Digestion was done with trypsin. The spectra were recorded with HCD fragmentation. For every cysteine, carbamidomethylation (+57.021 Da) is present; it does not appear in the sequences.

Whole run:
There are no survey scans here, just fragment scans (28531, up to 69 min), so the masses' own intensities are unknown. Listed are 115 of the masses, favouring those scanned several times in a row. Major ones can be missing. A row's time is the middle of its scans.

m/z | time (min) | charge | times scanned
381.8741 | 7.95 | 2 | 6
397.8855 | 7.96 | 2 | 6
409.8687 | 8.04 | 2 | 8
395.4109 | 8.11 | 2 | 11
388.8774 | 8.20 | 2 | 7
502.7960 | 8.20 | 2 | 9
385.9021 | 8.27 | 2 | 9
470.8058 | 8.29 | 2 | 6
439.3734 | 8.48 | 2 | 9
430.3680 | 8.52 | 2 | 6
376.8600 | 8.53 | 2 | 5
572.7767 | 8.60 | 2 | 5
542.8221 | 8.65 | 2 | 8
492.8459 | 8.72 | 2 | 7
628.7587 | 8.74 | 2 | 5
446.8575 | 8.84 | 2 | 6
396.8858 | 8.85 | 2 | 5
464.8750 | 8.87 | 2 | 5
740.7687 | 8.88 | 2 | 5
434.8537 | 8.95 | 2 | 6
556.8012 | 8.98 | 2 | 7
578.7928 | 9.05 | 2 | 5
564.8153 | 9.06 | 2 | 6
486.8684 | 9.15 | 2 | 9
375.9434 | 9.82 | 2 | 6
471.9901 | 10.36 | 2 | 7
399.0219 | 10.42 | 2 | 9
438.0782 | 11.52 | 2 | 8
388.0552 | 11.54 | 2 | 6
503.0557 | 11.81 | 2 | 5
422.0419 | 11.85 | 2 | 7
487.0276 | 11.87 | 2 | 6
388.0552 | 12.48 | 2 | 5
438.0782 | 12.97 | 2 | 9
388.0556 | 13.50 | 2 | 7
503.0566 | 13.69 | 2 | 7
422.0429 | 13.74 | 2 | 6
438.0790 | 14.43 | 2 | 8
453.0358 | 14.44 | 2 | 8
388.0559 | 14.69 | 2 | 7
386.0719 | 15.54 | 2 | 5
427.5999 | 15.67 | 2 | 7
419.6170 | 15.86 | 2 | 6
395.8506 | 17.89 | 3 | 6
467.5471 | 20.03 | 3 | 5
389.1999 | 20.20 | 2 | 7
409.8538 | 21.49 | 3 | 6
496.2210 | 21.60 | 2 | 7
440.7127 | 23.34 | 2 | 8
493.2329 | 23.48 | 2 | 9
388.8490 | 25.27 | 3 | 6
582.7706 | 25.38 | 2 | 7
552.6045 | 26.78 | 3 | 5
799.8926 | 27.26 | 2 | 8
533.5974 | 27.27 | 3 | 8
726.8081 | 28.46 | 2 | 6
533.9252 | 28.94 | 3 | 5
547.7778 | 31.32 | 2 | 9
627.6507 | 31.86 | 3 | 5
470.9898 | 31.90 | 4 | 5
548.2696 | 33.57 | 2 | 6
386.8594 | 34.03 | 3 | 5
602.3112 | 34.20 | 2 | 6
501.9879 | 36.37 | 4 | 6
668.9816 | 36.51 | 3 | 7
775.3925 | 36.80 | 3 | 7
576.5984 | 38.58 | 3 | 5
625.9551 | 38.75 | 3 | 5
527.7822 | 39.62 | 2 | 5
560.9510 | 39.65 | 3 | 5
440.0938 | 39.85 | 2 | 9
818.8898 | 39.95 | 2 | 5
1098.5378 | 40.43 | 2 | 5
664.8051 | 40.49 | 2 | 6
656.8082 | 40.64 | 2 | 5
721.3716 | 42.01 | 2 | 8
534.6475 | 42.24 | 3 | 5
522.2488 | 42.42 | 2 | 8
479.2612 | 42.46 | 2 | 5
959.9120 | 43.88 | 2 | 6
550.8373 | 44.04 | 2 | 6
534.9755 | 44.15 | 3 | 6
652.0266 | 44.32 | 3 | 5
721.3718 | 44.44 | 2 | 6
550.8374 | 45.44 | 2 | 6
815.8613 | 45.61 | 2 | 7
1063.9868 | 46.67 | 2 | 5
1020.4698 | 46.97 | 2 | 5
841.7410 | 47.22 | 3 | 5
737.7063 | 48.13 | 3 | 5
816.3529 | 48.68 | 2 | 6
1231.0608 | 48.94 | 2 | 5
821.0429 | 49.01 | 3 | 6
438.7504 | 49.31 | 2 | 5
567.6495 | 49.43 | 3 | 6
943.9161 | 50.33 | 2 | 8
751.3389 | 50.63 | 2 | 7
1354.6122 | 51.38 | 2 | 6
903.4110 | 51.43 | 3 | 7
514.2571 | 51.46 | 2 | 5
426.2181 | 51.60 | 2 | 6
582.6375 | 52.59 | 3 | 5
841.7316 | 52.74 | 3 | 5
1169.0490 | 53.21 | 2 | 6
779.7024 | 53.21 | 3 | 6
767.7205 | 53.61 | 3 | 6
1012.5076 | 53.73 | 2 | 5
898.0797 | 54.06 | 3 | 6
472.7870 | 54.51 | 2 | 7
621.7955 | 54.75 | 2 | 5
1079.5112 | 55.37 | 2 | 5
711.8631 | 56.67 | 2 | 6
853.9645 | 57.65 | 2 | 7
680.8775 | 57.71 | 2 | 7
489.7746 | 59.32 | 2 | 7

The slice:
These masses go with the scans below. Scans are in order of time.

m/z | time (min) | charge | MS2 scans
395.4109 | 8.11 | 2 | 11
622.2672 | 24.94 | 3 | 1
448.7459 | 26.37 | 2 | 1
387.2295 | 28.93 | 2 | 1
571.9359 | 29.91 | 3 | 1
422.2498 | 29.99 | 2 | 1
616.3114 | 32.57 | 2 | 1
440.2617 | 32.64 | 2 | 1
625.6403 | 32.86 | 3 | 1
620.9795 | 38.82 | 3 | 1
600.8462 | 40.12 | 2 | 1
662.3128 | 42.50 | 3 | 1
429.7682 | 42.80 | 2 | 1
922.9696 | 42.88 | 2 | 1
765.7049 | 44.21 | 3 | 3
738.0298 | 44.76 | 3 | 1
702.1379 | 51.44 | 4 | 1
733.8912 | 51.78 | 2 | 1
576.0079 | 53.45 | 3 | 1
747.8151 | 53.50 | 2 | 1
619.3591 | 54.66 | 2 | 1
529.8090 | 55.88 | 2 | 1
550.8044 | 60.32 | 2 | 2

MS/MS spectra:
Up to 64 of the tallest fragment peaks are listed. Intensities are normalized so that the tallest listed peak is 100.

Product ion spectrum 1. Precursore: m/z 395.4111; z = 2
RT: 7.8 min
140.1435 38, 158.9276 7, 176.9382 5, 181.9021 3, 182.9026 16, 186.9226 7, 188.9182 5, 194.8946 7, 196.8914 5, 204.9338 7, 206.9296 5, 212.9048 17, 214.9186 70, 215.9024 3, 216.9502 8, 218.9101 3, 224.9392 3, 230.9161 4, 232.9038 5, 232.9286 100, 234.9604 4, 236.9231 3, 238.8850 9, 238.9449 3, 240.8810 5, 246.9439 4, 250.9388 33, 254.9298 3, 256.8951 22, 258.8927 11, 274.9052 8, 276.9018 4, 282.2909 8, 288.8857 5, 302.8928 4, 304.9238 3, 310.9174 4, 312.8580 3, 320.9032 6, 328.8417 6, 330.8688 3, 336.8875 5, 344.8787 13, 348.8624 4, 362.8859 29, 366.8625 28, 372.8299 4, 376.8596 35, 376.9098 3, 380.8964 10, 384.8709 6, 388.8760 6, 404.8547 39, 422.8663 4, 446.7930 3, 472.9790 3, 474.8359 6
Top hit: none found

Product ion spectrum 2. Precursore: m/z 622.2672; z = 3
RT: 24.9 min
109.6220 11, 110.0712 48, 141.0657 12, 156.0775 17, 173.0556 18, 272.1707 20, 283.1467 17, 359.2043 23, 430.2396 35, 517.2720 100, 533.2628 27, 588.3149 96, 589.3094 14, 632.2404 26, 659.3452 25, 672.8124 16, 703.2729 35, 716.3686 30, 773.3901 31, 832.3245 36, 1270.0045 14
Top hit: KGCGDGGAESGDGGAASASPR as its M+1 isotope 0.99
Ion assignments:
m/z 517.2720: y5
m/z 588.3149: y6
m/z 832.3245: b9
m/z 430.2396: y4
m/z 703.2729: b8
m/z 773.3901: y9
m/z 716.3686: y8
m/z 632.2404: b7
m/z 659.3452: y7
m/z 359.2043: y3
m/z 272.1707: y2
m/z 173.0556: int(GD)

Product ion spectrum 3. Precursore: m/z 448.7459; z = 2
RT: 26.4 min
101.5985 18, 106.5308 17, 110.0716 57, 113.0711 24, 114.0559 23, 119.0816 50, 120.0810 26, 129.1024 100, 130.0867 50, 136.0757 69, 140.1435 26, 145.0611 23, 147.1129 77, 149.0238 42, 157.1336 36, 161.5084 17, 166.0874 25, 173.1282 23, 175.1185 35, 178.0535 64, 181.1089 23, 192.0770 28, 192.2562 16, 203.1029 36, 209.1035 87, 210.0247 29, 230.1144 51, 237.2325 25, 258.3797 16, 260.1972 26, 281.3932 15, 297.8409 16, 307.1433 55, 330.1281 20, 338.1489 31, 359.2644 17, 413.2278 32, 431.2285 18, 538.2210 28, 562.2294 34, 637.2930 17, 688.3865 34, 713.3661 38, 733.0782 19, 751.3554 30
Top hit: AHEAEVLK 0.90
Ion assignments:
m/z 129.1024: y1-H2O
m/z 209.1035: b2
m/z 147.1129: y1
m/z 110.0716: immonium H
m/z 130.0867: y1-NH3
m/z 688.3865: y6
m/z 413.2278: y7++
m/z 338.1489: b3
m/z 538.2210: b5
m/z 260.1972: y2
m/z 181.1089: a2
m/z 330.1281: int(EAE)
m/z 637.2930: b6
m/z 359.2644: y3

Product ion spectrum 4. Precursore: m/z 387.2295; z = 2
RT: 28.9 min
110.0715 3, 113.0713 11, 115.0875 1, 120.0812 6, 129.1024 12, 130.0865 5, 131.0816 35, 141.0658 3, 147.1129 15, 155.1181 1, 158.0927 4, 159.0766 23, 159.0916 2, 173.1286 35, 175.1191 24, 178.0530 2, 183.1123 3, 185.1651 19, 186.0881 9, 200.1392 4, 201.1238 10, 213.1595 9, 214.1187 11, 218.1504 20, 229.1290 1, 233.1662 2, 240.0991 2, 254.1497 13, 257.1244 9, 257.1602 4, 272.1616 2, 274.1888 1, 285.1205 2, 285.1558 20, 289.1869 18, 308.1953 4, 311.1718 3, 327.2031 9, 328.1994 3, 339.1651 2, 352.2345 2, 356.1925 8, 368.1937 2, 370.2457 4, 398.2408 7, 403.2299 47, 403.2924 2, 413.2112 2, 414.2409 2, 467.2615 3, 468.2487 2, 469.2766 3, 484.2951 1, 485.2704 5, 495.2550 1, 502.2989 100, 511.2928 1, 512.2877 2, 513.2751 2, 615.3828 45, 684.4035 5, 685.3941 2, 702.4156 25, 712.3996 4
Top hit: ASIVNAAK 0.99
Ion assignments:
m/z 502.2989: y5
m/z 403.2299: y4
m/z 615.3828: y6
m/z 131.0816: a2
m/z 702.4156: y7
m/z 159.0766: b2
m/z 285.1558: int(VNA)
m/z 218.1504: y2
m/z 185.1651: int(IV-CO)
m/z 289.1869: y3
m/z 147.1129: y1
m/z 254.1497: b3-H2O
m/z 129.1024: y1-H2O
m/z 214.1187: int(VN)
m/z 201.1238: y2-NH3
m/z 213.1595: int(IV)
m/z 186.0881: int(NA)
m/z 327.2031: int(IVN)
m/z 257.1244: int(NAA)
m/z 356.1925: int(VNAA)
m/z 398.2408: int(IVNA)
m/z 485.2704: b5
m/z 130.0865: y1-NH3
m/z 684.4035: y7-H2O
m/z 158.0927: int(NA-CO)
m/z 200.1392: y2-H2O
m/z 308.1953: y6++
m/z 141.0658: b2-H2O
m/z 467.2615: b5-H2O
m/z 272.1616: b3
m/z 685.3941: y7-NH3
m/z 468.2487: b5-NH3

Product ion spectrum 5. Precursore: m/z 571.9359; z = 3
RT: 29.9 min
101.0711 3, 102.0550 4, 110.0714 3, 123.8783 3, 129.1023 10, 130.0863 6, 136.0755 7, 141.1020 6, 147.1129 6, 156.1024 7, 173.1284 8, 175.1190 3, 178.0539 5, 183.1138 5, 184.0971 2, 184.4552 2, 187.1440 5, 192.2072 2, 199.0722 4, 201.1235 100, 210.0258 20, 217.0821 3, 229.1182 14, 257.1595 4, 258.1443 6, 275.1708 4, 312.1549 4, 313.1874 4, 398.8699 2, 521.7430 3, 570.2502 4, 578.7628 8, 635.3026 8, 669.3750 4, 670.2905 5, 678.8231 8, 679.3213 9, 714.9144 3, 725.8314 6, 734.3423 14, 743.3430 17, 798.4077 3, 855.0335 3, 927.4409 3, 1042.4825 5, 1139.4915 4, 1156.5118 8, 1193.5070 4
Top hit: DIESLNDEEKEHQK 0.99
Ion assignments:
m/z 201.1235: a2
m/z 743.3430: y12++
m/z 229.1182: b2
m/z 734.3423: y12-H2O++
m/z 129.1023: y1-H2O
m/z 679.3213: y11++ isotope
m/z 635.3026: y10++
m/z 578.7628: y9++
m/z 1156.5118: y9
m/z 678.8231: y11++
m/z 147.1129: y1
m/z 258.1443: y2-NH3
m/z 130.0863: y1-NH3
m/z 1042.4825: y8
m/z 669.3750: y5
m/z 1139.4915: y9-NH3
m/z 257.1595: y2-H2O
m/z 102.0550: immonium E
m/z 199.0722: int(ES-H2O)
m/z 570.2502: y9-NH3++
m/z 275.1708: y2
m/z 927.4409: y7
m/z 101.0711: immonium Q
m/z 110.0714: immonium H
m/z 521.7430: y8++
m/z 798.4077: y6
m/z 217.0821: int(ES)

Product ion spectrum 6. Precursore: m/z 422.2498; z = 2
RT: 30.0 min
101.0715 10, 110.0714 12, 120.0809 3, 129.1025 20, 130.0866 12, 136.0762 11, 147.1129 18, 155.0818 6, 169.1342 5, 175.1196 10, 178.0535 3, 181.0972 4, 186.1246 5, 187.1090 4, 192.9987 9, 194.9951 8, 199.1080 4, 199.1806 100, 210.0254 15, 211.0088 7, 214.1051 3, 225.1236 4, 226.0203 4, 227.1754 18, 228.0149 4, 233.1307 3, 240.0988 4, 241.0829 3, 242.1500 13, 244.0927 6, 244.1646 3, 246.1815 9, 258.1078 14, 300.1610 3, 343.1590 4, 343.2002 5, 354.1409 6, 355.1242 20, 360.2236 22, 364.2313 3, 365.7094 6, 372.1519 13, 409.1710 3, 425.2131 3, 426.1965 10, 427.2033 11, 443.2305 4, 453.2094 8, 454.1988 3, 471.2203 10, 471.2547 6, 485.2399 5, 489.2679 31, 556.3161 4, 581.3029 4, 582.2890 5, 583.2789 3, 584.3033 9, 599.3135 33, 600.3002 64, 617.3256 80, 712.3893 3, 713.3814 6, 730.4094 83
Top hit: ILQENVK 0.98
Ion assignments:
m/z 199.1806: a2
m/z 730.4094: y6
m/z 617.3256: y5
m/z 600.3002: y5-NH3
m/z 599.3135: y5-H2O
m/z 489.2679: y4
m/z 360.2236: y3
m/z 129.1025: y1-H2O
m/z 227.1754: b2
m/z 147.1129: y1
m/z 258.1078: int(QE)
m/z 372.1519: int(QEN)
m/z 242.1500: int(LQ)
m/z 130.0866: y1-NH3
m/z 101.0715: immonium Q
m/z 471.2203: int(QENV)
m/z 246.1815: y2
m/z 471.2547: y4-H2O
m/z 365.7094: y6++
m/z 354.1409: int(QEN-H2O)
m/z 244.0927: int(EN)
m/z 713.3814: y6-NH3
m/z 343.2002: y3-NH3
m/z 343.1590: int(ENV)
m/z 240.0988: int(QE-H2O)
m/z 300.1610: y5-H2O++

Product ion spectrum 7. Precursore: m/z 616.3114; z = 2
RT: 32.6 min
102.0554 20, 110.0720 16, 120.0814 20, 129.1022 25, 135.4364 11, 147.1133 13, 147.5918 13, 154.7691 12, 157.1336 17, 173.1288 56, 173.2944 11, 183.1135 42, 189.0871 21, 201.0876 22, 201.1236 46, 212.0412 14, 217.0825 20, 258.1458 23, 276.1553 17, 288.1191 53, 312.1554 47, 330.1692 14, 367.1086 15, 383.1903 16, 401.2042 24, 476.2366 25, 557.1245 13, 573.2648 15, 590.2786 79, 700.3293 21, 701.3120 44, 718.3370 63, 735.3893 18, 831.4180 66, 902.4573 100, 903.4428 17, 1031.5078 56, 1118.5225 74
Top hit: LSEALQNAEEK 0.99
Ion assignments:
m/z 902.4573: y8
m/z 590.2786: y5
m/z 1118.5225: y10
m/z 831.4180: y7
m/z 718.3370: y6
m/z 173.1288: a2
m/z 1031.5078: y9
m/z 288.1191: int(SEA)
m/z 312.1554: b3-H2O
m/z 201.1236: b2
m/z 701.3120: y6-NH3
m/z 183.1135: b2-H2O
m/z 129.1022: y1-H2O
m/z 476.2366: y4
m/z 401.2042: b4
m/z 258.1458: y2-H2O
m/z 201.0876: int(EA)
m/z 189.0871: int(SE-CO)
m/z 700.3293: y6-H2O
m/z 217.0825: int(SE)
m/z 102.0554: immonium E
m/z 276.1553: y2
m/z 383.1903: b4-H2O
m/z 330.1692: b3
m/z 147.1133: y1

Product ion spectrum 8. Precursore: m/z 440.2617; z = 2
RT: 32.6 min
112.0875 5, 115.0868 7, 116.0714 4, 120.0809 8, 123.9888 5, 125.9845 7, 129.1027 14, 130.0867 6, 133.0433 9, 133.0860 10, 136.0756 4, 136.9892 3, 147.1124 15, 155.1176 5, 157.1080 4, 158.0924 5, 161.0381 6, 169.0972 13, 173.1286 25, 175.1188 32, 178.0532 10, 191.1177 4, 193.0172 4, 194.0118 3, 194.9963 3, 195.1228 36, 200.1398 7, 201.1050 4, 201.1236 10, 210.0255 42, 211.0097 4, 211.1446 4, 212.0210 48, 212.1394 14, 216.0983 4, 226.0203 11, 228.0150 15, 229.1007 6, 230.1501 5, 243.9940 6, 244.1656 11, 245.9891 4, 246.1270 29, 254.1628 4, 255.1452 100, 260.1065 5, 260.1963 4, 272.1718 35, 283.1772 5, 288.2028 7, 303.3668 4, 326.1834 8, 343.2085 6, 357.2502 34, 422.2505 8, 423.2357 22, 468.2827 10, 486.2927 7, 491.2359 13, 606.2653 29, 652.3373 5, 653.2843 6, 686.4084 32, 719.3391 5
Top hit: unknown

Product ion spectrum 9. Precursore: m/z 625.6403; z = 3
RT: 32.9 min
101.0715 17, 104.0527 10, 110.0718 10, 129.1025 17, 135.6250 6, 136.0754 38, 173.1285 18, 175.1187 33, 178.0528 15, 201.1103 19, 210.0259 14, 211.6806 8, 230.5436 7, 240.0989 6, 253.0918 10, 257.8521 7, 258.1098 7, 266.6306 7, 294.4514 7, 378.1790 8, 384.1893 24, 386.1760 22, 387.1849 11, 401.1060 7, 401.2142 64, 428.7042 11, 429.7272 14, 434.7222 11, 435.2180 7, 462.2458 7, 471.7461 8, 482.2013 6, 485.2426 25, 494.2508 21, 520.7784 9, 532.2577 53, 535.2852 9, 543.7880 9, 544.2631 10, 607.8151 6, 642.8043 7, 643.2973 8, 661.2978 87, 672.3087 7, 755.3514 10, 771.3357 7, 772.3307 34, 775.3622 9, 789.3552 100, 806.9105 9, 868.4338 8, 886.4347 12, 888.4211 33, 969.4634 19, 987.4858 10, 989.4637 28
Top hit: YKDHQTLTVQEMPER 0.99
Ion assignments:
m/z 789.3552: y6
m/z 661.2978: y5
m/z 401.2142: y3
m/z 532.2577: y4
m/z 136.0754: immonium Y
m/z 772.3307: y6-NH3
m/z 175.1187: y1
m/z 888.4211: y7
m/z 989.4637: y8
m/z 485.2426: b8-H2O++
m/z 384.1893: y3-NH3
m/z 386.1760: y6-H2O++
m/z 494.2508: b8++
m/z 201.1103: y3++
m/z 969.4634: b8-H2O
m/z 101.0715: immonium Q
m/z 886.4347: b7
m/z 387.1849: b6++
m/z 434.7222: b7-H2O++
m/z 755.3514: b6-H2O
m/z 253.0918: int(DH)
m/z 110.0718: immonium H
m/z 987.4858: b8
m/z 104.0527: immonium M
m/z 543.7880: b9++
m/z 868.4338: b7-H2O
m/z 378.1790: b6-H2O++
m/z 643.2973: y5-H2O
m/z 266.6306: y4++
m/z 435.2180: b7-NH3++
m/z 258.1098: int(QE)
m/z 771.3357: y6-H2O
m/z 672.3087: b5
m/z 240.0989: int(QE-H2O)
m/z 607.8151: b10++
m/z 482.2013: int(DHQT)

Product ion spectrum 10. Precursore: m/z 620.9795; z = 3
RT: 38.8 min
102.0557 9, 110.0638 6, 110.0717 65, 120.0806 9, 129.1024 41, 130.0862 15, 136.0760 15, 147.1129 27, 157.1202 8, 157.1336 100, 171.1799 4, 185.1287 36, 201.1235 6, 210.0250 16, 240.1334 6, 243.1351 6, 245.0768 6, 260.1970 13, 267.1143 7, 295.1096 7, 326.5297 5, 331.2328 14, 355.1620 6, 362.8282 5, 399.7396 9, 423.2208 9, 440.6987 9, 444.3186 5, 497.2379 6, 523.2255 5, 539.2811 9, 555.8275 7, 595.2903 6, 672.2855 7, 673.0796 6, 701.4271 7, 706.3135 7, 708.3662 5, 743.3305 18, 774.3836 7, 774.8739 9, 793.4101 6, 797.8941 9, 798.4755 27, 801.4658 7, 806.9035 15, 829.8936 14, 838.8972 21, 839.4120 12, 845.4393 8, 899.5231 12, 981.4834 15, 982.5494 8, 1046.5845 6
Top hit: ALEDEEKM(ox)TPEQLAIK 0.99
Ion assignments:
m/z 157.1336: a2
m/z 129.1024: y1-H2O
m/z 185.1287: b2
m/z 147.1129: y1
m/z 798.4755: y7
m/z 838.8972: y14++
m/z 130.0862: y1-NH3
m/z 806.9035: y14-CH4SO++
m/z 829.8936: y14-H2O++
m/z 331.2328: y3
m/z 260.1970: y2
m/z 899.5231: y8
m/z 539.2811: int(PEQLA)
m/z 399.7396: y7++
m/z 102.0557: immonium E
m/z 701.4271: y6
m/z 774.3836: y13++
m/z 243.1351: int(LE)
m/z 245.0768: int(ED)
m/z 355.1620: int(PEQ)
m/z 444.3186: y4
m/z 523.2255: b9-H2O++
m/z 708.3662: y12-NH3++

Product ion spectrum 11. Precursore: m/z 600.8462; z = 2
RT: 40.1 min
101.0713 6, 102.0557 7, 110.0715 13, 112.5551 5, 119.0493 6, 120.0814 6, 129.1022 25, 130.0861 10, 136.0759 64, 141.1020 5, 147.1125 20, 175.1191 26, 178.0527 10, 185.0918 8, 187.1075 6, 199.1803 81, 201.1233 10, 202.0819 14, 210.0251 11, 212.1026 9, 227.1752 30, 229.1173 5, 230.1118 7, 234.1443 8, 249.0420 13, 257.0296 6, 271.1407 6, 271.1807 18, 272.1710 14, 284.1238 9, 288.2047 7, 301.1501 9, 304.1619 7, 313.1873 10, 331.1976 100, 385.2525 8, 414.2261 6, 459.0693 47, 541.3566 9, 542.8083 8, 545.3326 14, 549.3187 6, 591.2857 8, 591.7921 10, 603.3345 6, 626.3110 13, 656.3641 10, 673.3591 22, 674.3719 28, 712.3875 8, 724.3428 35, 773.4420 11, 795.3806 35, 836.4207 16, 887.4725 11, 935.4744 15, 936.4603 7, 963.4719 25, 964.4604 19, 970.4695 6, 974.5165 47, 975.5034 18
Top hit: LLSNVETIPSK 0.99
Ion assignments:
m/z 331.1976: y3
m/z 199.1803: a2
m/z 974.5165: y9
m/z 227.1752: b2
m/z 674.3719: y6
m/z 129.1022: y1-H2O
m/z 147.1125: y1
m/z 545.3326: y5
m/z 887.4725: y8
m/z 773.4420: y7
m/z 656.3641: b6
m/z 130.0861: y1-NH3
m/z 313.1873: y3-H2O
m/z 301.1501: int(SNV)
m/z 234.1443: y2
m/z 102.0557: immonium E

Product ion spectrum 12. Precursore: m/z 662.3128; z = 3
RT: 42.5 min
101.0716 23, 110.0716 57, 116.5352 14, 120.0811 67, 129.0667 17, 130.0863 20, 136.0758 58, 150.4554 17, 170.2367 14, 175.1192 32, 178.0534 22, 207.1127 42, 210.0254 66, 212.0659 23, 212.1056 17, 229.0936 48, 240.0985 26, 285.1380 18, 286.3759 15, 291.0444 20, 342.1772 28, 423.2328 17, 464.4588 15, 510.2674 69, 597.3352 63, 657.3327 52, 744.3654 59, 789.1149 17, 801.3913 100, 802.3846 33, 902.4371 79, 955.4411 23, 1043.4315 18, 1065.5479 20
Top hit: NNLFHGNTGQTGSFSFTR 0.99
Ion assignments:
m/z 801.3913: y7
m/z 902.4371: y8
m/z 510.2674: y4
m/z 120.0811: immonium F
m/z 744.3654: y6
m/z 110.0716: immonium H
m/z 657.3327: y5
m/z 229.0936: b2
m/z 175.1192: y1
m/z 342.1772: b3
m/z 101.0716: immonium Q
m/z 955.4411: b9
m/z 212.0659: b2-NH3
m/z 423.2328: y3

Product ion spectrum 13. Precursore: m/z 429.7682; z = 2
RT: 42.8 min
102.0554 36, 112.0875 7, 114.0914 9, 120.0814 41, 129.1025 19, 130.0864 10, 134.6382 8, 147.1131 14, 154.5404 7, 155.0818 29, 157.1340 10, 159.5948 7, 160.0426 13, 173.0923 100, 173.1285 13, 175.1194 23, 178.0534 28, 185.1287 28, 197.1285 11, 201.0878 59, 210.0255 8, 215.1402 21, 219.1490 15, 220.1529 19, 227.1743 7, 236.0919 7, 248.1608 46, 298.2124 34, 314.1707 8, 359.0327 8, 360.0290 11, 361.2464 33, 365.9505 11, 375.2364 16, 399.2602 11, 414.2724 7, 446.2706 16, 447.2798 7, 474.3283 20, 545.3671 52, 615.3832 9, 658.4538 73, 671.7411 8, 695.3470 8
Top hit: AEIALLTK 0.50; AELALLTK 0.50
Ion assignments (first sequence):
m/z 173.0923: a2
m/z 658.4538: y6
m/z 201.0878: b2
m/z 545.3671: y5
m/z 248.1608: y2
m/z 102.0554: immonium E
m/z 298.2124: int(IAL)
m/z 361.2464: y3
m/z 185.1287: int(IA)
m/z 215.1402: int(LT)
m/z 474.3283: y4
m/z 129.1025: y1-H2O
m/z 147.1131: y1
m/z 197.1285: int(LT-H2O)
m/z 399.2602: int(ALLT)
m/z 130.0864: y1-NH3
m/z 157.1340: int(IA-CO)
m/z 314.1707: b3
m/z 227.1743: int(LL)

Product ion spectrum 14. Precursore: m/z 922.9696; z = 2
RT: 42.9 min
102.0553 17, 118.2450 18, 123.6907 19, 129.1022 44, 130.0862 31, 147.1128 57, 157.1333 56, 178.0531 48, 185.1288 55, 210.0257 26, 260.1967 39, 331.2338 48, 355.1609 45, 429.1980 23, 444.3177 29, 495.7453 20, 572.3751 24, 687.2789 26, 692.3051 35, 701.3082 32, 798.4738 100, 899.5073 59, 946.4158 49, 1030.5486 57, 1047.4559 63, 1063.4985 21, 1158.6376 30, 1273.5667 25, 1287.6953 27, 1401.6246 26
Compared with scan 10, this peptide measures about 15.99 Da lighter. Shared peaks include scan 10's b2, y1, y2, y3, y4, y7 and y8.
Top hit: ALEDEEKMTPEQLAIK 0.99
Ion assignments:
m/z 798.4738: y7
m/z 1047.4559: b9
m/z 899.5073: y8
m/z 1030.5486: y9
m/z 147.1128: y1
m/z 157.1333: a2
m/z 185.1288: b2
m/z 946.4158: b8
m/z 331.2338: y3
m/z 355.1609: int(PEQ)
m/z 129.1022: y1-H2O
m/z 260.1967: y2
m/z 692.3051: b12-H2O++
m/z 701.3082: b12++
m/z 130.0862: y1-NH3
m/z 1158.6376: y10
m/z 444.3177: y4
m/z 1287.6953: y11
m/z 687.2789: b6
m/z 1401.6246: b12
m/z 1273.5667: b11
m/z 572.3751: y5
m/z 429.1980: b4
m/z 102.0553: immonium E

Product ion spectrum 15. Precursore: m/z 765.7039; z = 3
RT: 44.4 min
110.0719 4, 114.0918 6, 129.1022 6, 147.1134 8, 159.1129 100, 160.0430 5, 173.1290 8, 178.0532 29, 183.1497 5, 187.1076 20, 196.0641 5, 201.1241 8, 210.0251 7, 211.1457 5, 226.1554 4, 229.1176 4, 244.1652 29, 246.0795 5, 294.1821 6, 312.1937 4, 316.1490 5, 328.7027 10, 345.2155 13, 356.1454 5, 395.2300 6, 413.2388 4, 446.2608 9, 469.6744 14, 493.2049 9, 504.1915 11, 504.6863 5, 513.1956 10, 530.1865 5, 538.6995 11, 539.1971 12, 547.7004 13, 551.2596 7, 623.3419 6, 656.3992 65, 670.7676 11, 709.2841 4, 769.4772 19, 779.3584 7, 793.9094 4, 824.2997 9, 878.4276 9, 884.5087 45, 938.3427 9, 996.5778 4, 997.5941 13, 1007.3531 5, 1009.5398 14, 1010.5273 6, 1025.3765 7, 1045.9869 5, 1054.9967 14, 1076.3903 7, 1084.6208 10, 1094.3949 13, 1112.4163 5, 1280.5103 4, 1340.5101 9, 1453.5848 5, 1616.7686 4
Top hit: SVPEEHTDDNSSIDLPLTTPK 0.99
Ion assignments:
m/z 159.1129: a2
m/z 656.3992: y6
m/z 884.5087: y8
m/z 244.1652: y2
m/z 187.1076: b2
m/z 769.4772: y7
m/z 1054.9967: y19++
m/z 997.5941: y9
m/z 345.2155: y3
m/z 328.7027: y6++
m/z 1084.6208: y10
m/z 446.2608: y4
m/z 493.2049: int(PEEH)
m/z 173.1290: int(SI-CO)
m/z 147.1134: y1
m/z 201.1241: int(SI)
m/z 294.1821: int(PLT-H2O)
m/z 129.1022: y1-H2O
m/z 211.1457: int(LP)
m/z 1045.9869: y19-H2O++
m/z 316.1490: int(SID)
m/z 356.1454: int(PEE)
m/z 183.1497: int(LP-CO)
m/z 226.1554: y2-H2O
m/z 229.1176: int(ID)
m/z 1280.5103: b12-H2O
m/z 110.0719: immonium H
m/z 413.2388: int(PLTT)
m/z 312.1937: int(PLT)

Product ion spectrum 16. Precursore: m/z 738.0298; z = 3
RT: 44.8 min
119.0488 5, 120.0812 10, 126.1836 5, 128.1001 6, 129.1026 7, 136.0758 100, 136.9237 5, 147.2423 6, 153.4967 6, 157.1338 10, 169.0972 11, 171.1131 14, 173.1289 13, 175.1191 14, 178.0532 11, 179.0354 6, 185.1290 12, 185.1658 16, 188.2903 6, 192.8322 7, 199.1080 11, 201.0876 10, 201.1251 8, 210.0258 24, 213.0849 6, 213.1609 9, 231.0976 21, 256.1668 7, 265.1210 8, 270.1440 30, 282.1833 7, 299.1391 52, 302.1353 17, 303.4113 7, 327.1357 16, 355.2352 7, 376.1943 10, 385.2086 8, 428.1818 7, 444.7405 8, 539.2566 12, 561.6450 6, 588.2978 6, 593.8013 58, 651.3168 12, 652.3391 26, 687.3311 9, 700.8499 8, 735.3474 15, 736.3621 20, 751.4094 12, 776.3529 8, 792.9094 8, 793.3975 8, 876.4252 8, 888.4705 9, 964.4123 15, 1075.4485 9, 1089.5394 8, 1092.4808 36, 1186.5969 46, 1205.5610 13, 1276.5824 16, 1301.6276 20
Top hit: YYTEAIAVDPSNHVLYSNR 0.99
Ion assignments:
m/z 136.0758: immonium Y
m/z 593.8013: y10++
m/z 299.1391: a2
m/z 1186.5969: y10
m/z 652.3391: y5
m/z 231.0976: int(TE)
m/z 1301.6276: y11
m/z 736.3621: y13++
m/z 302.1353: int(TEA)
m/z 327.1357: b2
m/z 185.1658: int(VL-CO)
m/z 175.1191: y1
m/z 171.1131: int(AV)
m/z 651.3168: y11++
m/z 185.1290: int(AI)
m/z 539.2566: y4
m/z 751.4094: y6
m/z 157.1338: int(AI-CO)
m/z 201.0876: int(EA)
m/z 376.1943: y3
m/z 888.4705: y7
m/z 213.1609: int(VL)
m/z 444.7405: y7++
m/z 700.8499: y12++
m/z 1089.5394: y9
m/z 792.9094: y14++
m/z 265.1210: int(YT)
m/z 385.2086: int(EAIA)
m/z 428.1818: b3
m/z 256.1668: int(AIA)
m/z 355.2352: int(AIAV)
m/z 213.0849: int(DP)

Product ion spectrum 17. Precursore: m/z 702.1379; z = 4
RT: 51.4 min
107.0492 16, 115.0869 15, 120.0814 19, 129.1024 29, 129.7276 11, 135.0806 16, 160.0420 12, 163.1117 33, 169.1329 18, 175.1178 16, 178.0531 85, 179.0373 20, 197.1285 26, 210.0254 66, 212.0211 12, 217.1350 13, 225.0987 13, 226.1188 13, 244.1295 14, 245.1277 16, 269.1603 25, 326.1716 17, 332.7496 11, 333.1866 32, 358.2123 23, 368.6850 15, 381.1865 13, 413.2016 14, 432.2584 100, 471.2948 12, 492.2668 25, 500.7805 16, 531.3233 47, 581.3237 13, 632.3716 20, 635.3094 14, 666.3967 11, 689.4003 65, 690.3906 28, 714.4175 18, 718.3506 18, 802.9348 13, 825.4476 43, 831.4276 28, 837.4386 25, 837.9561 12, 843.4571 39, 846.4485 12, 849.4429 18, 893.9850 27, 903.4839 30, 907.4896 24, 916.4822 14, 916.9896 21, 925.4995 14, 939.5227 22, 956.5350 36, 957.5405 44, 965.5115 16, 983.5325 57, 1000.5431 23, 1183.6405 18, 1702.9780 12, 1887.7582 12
Top hit: ELDKPFLLPVESVHSIPGRGTVVTGR as its M+2 isotope 0.90
Ion assignments:
m/z 432.2584: y4
m/z 689.4003: y7
m/z 531.3233: y5
m/z 957.5405: b8 isotope
m/z 825.4476: b7-H2O
m/z 843.4571: b7
m/z 956.5350: b8
m/z 333.1866: y3
m/z 893.9850: b16-H2O++
m/z 837.4386: b15-H2O++
m/z 358.2123: int(PFL)
m/z 939.5227: b8-NH3
m/z 632.3716: y6
m/z 120.0814: immonium F
m/z 326.1716: int(PVE)
m/z 175.1178: y1
m/z 413.2016: int(PVES)
m/z 802.9348: b14++
m/z 471.2948: int(PFLL)
m/z 846.4485: b15++

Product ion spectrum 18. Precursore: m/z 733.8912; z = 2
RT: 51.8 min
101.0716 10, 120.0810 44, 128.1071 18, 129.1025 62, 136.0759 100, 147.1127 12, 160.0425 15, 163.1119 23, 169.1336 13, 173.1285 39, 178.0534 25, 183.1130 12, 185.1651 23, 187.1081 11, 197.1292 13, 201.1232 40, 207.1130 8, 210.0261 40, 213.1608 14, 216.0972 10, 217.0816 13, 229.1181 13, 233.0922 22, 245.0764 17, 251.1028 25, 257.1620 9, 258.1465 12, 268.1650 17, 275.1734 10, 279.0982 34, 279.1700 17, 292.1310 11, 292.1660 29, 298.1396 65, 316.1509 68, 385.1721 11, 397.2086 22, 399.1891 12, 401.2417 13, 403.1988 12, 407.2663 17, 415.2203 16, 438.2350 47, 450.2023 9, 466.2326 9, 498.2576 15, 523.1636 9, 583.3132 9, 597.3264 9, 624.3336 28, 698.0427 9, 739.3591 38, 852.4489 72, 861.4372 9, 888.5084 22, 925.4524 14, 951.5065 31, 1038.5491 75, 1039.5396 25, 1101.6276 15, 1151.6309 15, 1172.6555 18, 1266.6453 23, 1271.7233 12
Top hit: VTDLSVLDSVYQK 0.99
Ion assignments:
m/z 136.0759: immonium Y
m/z 1038.5491: y9
m/z 852.4489: y7
m/z 316.1509: b3
m/z 298.1396: b3-H2O
m/z 129.1025: y1-H2O
m/z 438.2350: y3
m/z 201.1232: b2
m/z 173.1285: a2
m/z 739.3591: y6
m/z 951.5065: y8
m/z 624.3336: y5
m/z 1266.6453: y11
m/z 185.1651: int(VL-CO)
m/z 415.2203: int(DLSV)
m/z 1151.6309: y10
m/z 498.2576: b5-H2O
m/z 213.1608: int(VL)
m/z 217.0816: int(TD)
m/z 229.1181: int(DL)
m/z 258.1465: y2-NH3
m/z 147.1127: y1
m/z 183.1130: b2-H2O
m/z 187.1081: int(SV)
m/z 292.1310: int(YQ)
m/z 101.0716: immonium Q
m/z 275.1734: y2
m/z 597.3264: b6-H2O
m/z 257.1620: y2-H2O
Further peaks fit a co-eluting peptide: VPVANVSVVDLTVR, 2+, precursor 734.43. Ions: b2 197.1292, y8 888.5084, y10 1101.6276, y11 1172.6555, y12 1271.7233

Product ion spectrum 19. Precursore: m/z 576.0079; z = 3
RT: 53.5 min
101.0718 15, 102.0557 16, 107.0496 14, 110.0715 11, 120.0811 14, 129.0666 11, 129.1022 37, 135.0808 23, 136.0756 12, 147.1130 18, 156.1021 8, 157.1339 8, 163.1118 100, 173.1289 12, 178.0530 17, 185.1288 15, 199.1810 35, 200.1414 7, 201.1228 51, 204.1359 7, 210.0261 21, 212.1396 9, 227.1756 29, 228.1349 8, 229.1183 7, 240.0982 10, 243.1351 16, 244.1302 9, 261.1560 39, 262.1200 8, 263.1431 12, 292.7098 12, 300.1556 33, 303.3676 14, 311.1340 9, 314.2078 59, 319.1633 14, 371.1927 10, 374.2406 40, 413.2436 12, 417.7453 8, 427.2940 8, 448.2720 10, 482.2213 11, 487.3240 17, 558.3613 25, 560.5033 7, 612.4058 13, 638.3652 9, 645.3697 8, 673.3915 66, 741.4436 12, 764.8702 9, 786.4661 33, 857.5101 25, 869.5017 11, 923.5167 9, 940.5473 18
Top hit: KKLEIEQALDAILNK 0.99
Ion assignments:
m/z 673.3915: y6
m/z 374.2406: y3
m/z 261.1560: y2
m/z 129.1022: b2++
m/z 786.4661: y7
m/z 300.1556: int(ALD)
m/z 857.5101: y8
m/z 558.3613: y5
m/z 147.1130: y1
m/z 940.5473: b8
m/z 487.3240: y4
m/z 102.0557: immonium E
m/z 101.0718: immonium Q
m/z 612.4058: b5
m/z 741.4436: b6
m/z 869.5017: b7
m/z 371.1927: int(IEQ)
m/z 244.1302: y2-NH3
m/z 923.5167: b8-NH3

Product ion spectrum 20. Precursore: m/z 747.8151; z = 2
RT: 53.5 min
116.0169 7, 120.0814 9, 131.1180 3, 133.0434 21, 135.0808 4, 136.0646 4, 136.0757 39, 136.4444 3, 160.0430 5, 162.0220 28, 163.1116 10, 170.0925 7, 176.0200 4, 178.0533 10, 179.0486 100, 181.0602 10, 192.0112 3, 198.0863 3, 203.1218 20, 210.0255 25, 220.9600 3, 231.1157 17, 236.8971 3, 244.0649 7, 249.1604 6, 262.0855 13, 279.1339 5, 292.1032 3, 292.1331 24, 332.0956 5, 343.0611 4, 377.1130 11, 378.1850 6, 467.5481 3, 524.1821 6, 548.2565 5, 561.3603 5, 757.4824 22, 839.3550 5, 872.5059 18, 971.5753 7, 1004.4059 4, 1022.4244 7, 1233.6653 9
Top hit: MVFTSSADGGSYIC 0.90
Ion assignments:
m/z 179.0486: y1
m/z 136.0757: immonium Y
m/z 292.1331: y2
m/z 133.0434: immonium C(cam)
m/z 203.1218: a2
m/z 231.1157: b2
m/z 120.0814: immonium F
m/z 1022.4244: b11-H2O
m/z 378.1850: b3
m/z 839.3550: b8
m/z 548.2565: b5-H2O

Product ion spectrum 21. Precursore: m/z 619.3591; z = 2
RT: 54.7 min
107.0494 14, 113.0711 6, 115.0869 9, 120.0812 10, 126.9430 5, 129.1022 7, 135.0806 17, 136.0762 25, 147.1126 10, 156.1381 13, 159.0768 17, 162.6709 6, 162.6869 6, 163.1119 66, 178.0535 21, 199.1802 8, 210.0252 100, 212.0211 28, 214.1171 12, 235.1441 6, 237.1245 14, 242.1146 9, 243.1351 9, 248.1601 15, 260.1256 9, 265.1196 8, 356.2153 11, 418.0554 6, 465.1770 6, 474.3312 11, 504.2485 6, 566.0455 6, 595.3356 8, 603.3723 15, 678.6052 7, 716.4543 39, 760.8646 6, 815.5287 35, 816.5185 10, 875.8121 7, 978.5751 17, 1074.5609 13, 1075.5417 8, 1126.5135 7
Top hit: TGTYVIELLTK 0.90
Ion assignments:
m/z 716.4543: y6
m/z 815.5287: y7
m/z 136.0762: immonium Y
m/z 978.5751: y8
m/z 159.0768: b2
m/z 603.3723: y5
m/z 248.1601: y2
m/z 474.3312: y4
m/z 147.1126: y1
m/z 242.1146: b3-H2O
m/z 260.1256: b3
m/z 129.1022: y1-H2O
m/z 504.2485: b5-H2O

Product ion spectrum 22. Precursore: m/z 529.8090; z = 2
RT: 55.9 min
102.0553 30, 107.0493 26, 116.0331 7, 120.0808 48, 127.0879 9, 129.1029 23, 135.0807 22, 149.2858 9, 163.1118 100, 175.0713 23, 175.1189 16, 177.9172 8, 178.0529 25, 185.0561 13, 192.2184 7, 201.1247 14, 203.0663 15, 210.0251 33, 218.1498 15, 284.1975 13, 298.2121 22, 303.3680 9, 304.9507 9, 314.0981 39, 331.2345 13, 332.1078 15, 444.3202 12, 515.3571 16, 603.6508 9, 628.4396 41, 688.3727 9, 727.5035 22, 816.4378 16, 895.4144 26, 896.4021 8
Top hit: DSEVLALLAK 0.99
Ion assignments:
m/z 628.4396: y6
m/z 314.0981: b3-H2O
m/z 102.0553: immonium E
m/z 175.0713: a2
m/z 129.1029: y1-H2O
m/z 727.5035: y7
m/z 298.2121: int(LAL)
m/z 515.3571: y5
m/z 203.0663: b2
m/z 332.1078: b3
m/z 218.1498: y2
m/z 201.1247: y2-NH3
m/z 185.0561: b2-H2O
m/z 284.1975: int(VLA)
m/z 331.2345: y3
m/z 444.3202: y4

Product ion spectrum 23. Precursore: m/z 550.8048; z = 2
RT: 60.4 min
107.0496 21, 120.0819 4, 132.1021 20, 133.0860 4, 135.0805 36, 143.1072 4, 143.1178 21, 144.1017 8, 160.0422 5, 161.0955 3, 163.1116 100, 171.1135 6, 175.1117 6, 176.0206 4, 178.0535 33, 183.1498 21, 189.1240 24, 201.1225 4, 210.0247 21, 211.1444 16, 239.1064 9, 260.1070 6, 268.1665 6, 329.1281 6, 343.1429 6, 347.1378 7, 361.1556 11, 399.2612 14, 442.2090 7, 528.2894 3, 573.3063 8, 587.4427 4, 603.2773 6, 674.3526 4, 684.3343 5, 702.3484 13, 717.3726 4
Top hit: VCSLLEPLGL 0.99
Ion assignments:
m/z 189.1240: y2
m/z 132.1021: y1
m/z 399.2612: y4
m/z 702.3484: b6
m/z 361.1556: int(CSL)
m/z 573.3063: b5
m/z 442.2090: b4-H2O
m/z 347.1378: b3
m/z 171.1135: y2-H2O
m/z 260.1070: b2
m/z 343.1429: int(CSL-H2O)
m/z 329.1281: b3-H2O
m/z 268.1665: int(PLG)
m/z 684.3343: b6-H2O
m/z 674.3526: a6

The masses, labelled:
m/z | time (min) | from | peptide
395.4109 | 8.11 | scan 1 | unknown
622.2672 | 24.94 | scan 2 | KGCGDGGAESGDGGAASASPR as its M+1 isotope
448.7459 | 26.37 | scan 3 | AHEAEVLK
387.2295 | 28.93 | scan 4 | ASIVNAAK
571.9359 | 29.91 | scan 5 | DIESLNDEEKEHQK
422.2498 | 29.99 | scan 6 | ILQENVK
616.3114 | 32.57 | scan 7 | LSEALQNAEEK
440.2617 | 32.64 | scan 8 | unknown
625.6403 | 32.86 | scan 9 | YKDHQTLTVQEMPER
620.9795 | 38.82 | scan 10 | ALEDEEKM(ox)TPEQLAIK
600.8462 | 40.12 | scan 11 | LLSNVETIPSK
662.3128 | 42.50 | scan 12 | NNLFHGNTGQTGSFSFTR
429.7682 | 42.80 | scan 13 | AEIALLTK (I or L uncertain)
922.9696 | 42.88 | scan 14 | ALEDEEKMTPEQLAIK
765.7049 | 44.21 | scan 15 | SVPEEHTDDNSSIDLPLTTPK
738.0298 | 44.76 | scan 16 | YYTEAIAVDPSNHVLYSNR
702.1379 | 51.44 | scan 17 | ELDKPFLLPVESVHSIPGRGTVVTGR as its M+2 isotope
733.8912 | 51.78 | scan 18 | VTDLSVLDSVYQK
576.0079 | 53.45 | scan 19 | KKLEIEQALDAILNK
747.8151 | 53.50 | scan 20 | MVFTSSADGGSYIC
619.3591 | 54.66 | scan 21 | TGTYVIELLTK
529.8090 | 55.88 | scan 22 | DSEVLALLAK
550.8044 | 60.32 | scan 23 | VCSLLEPLGL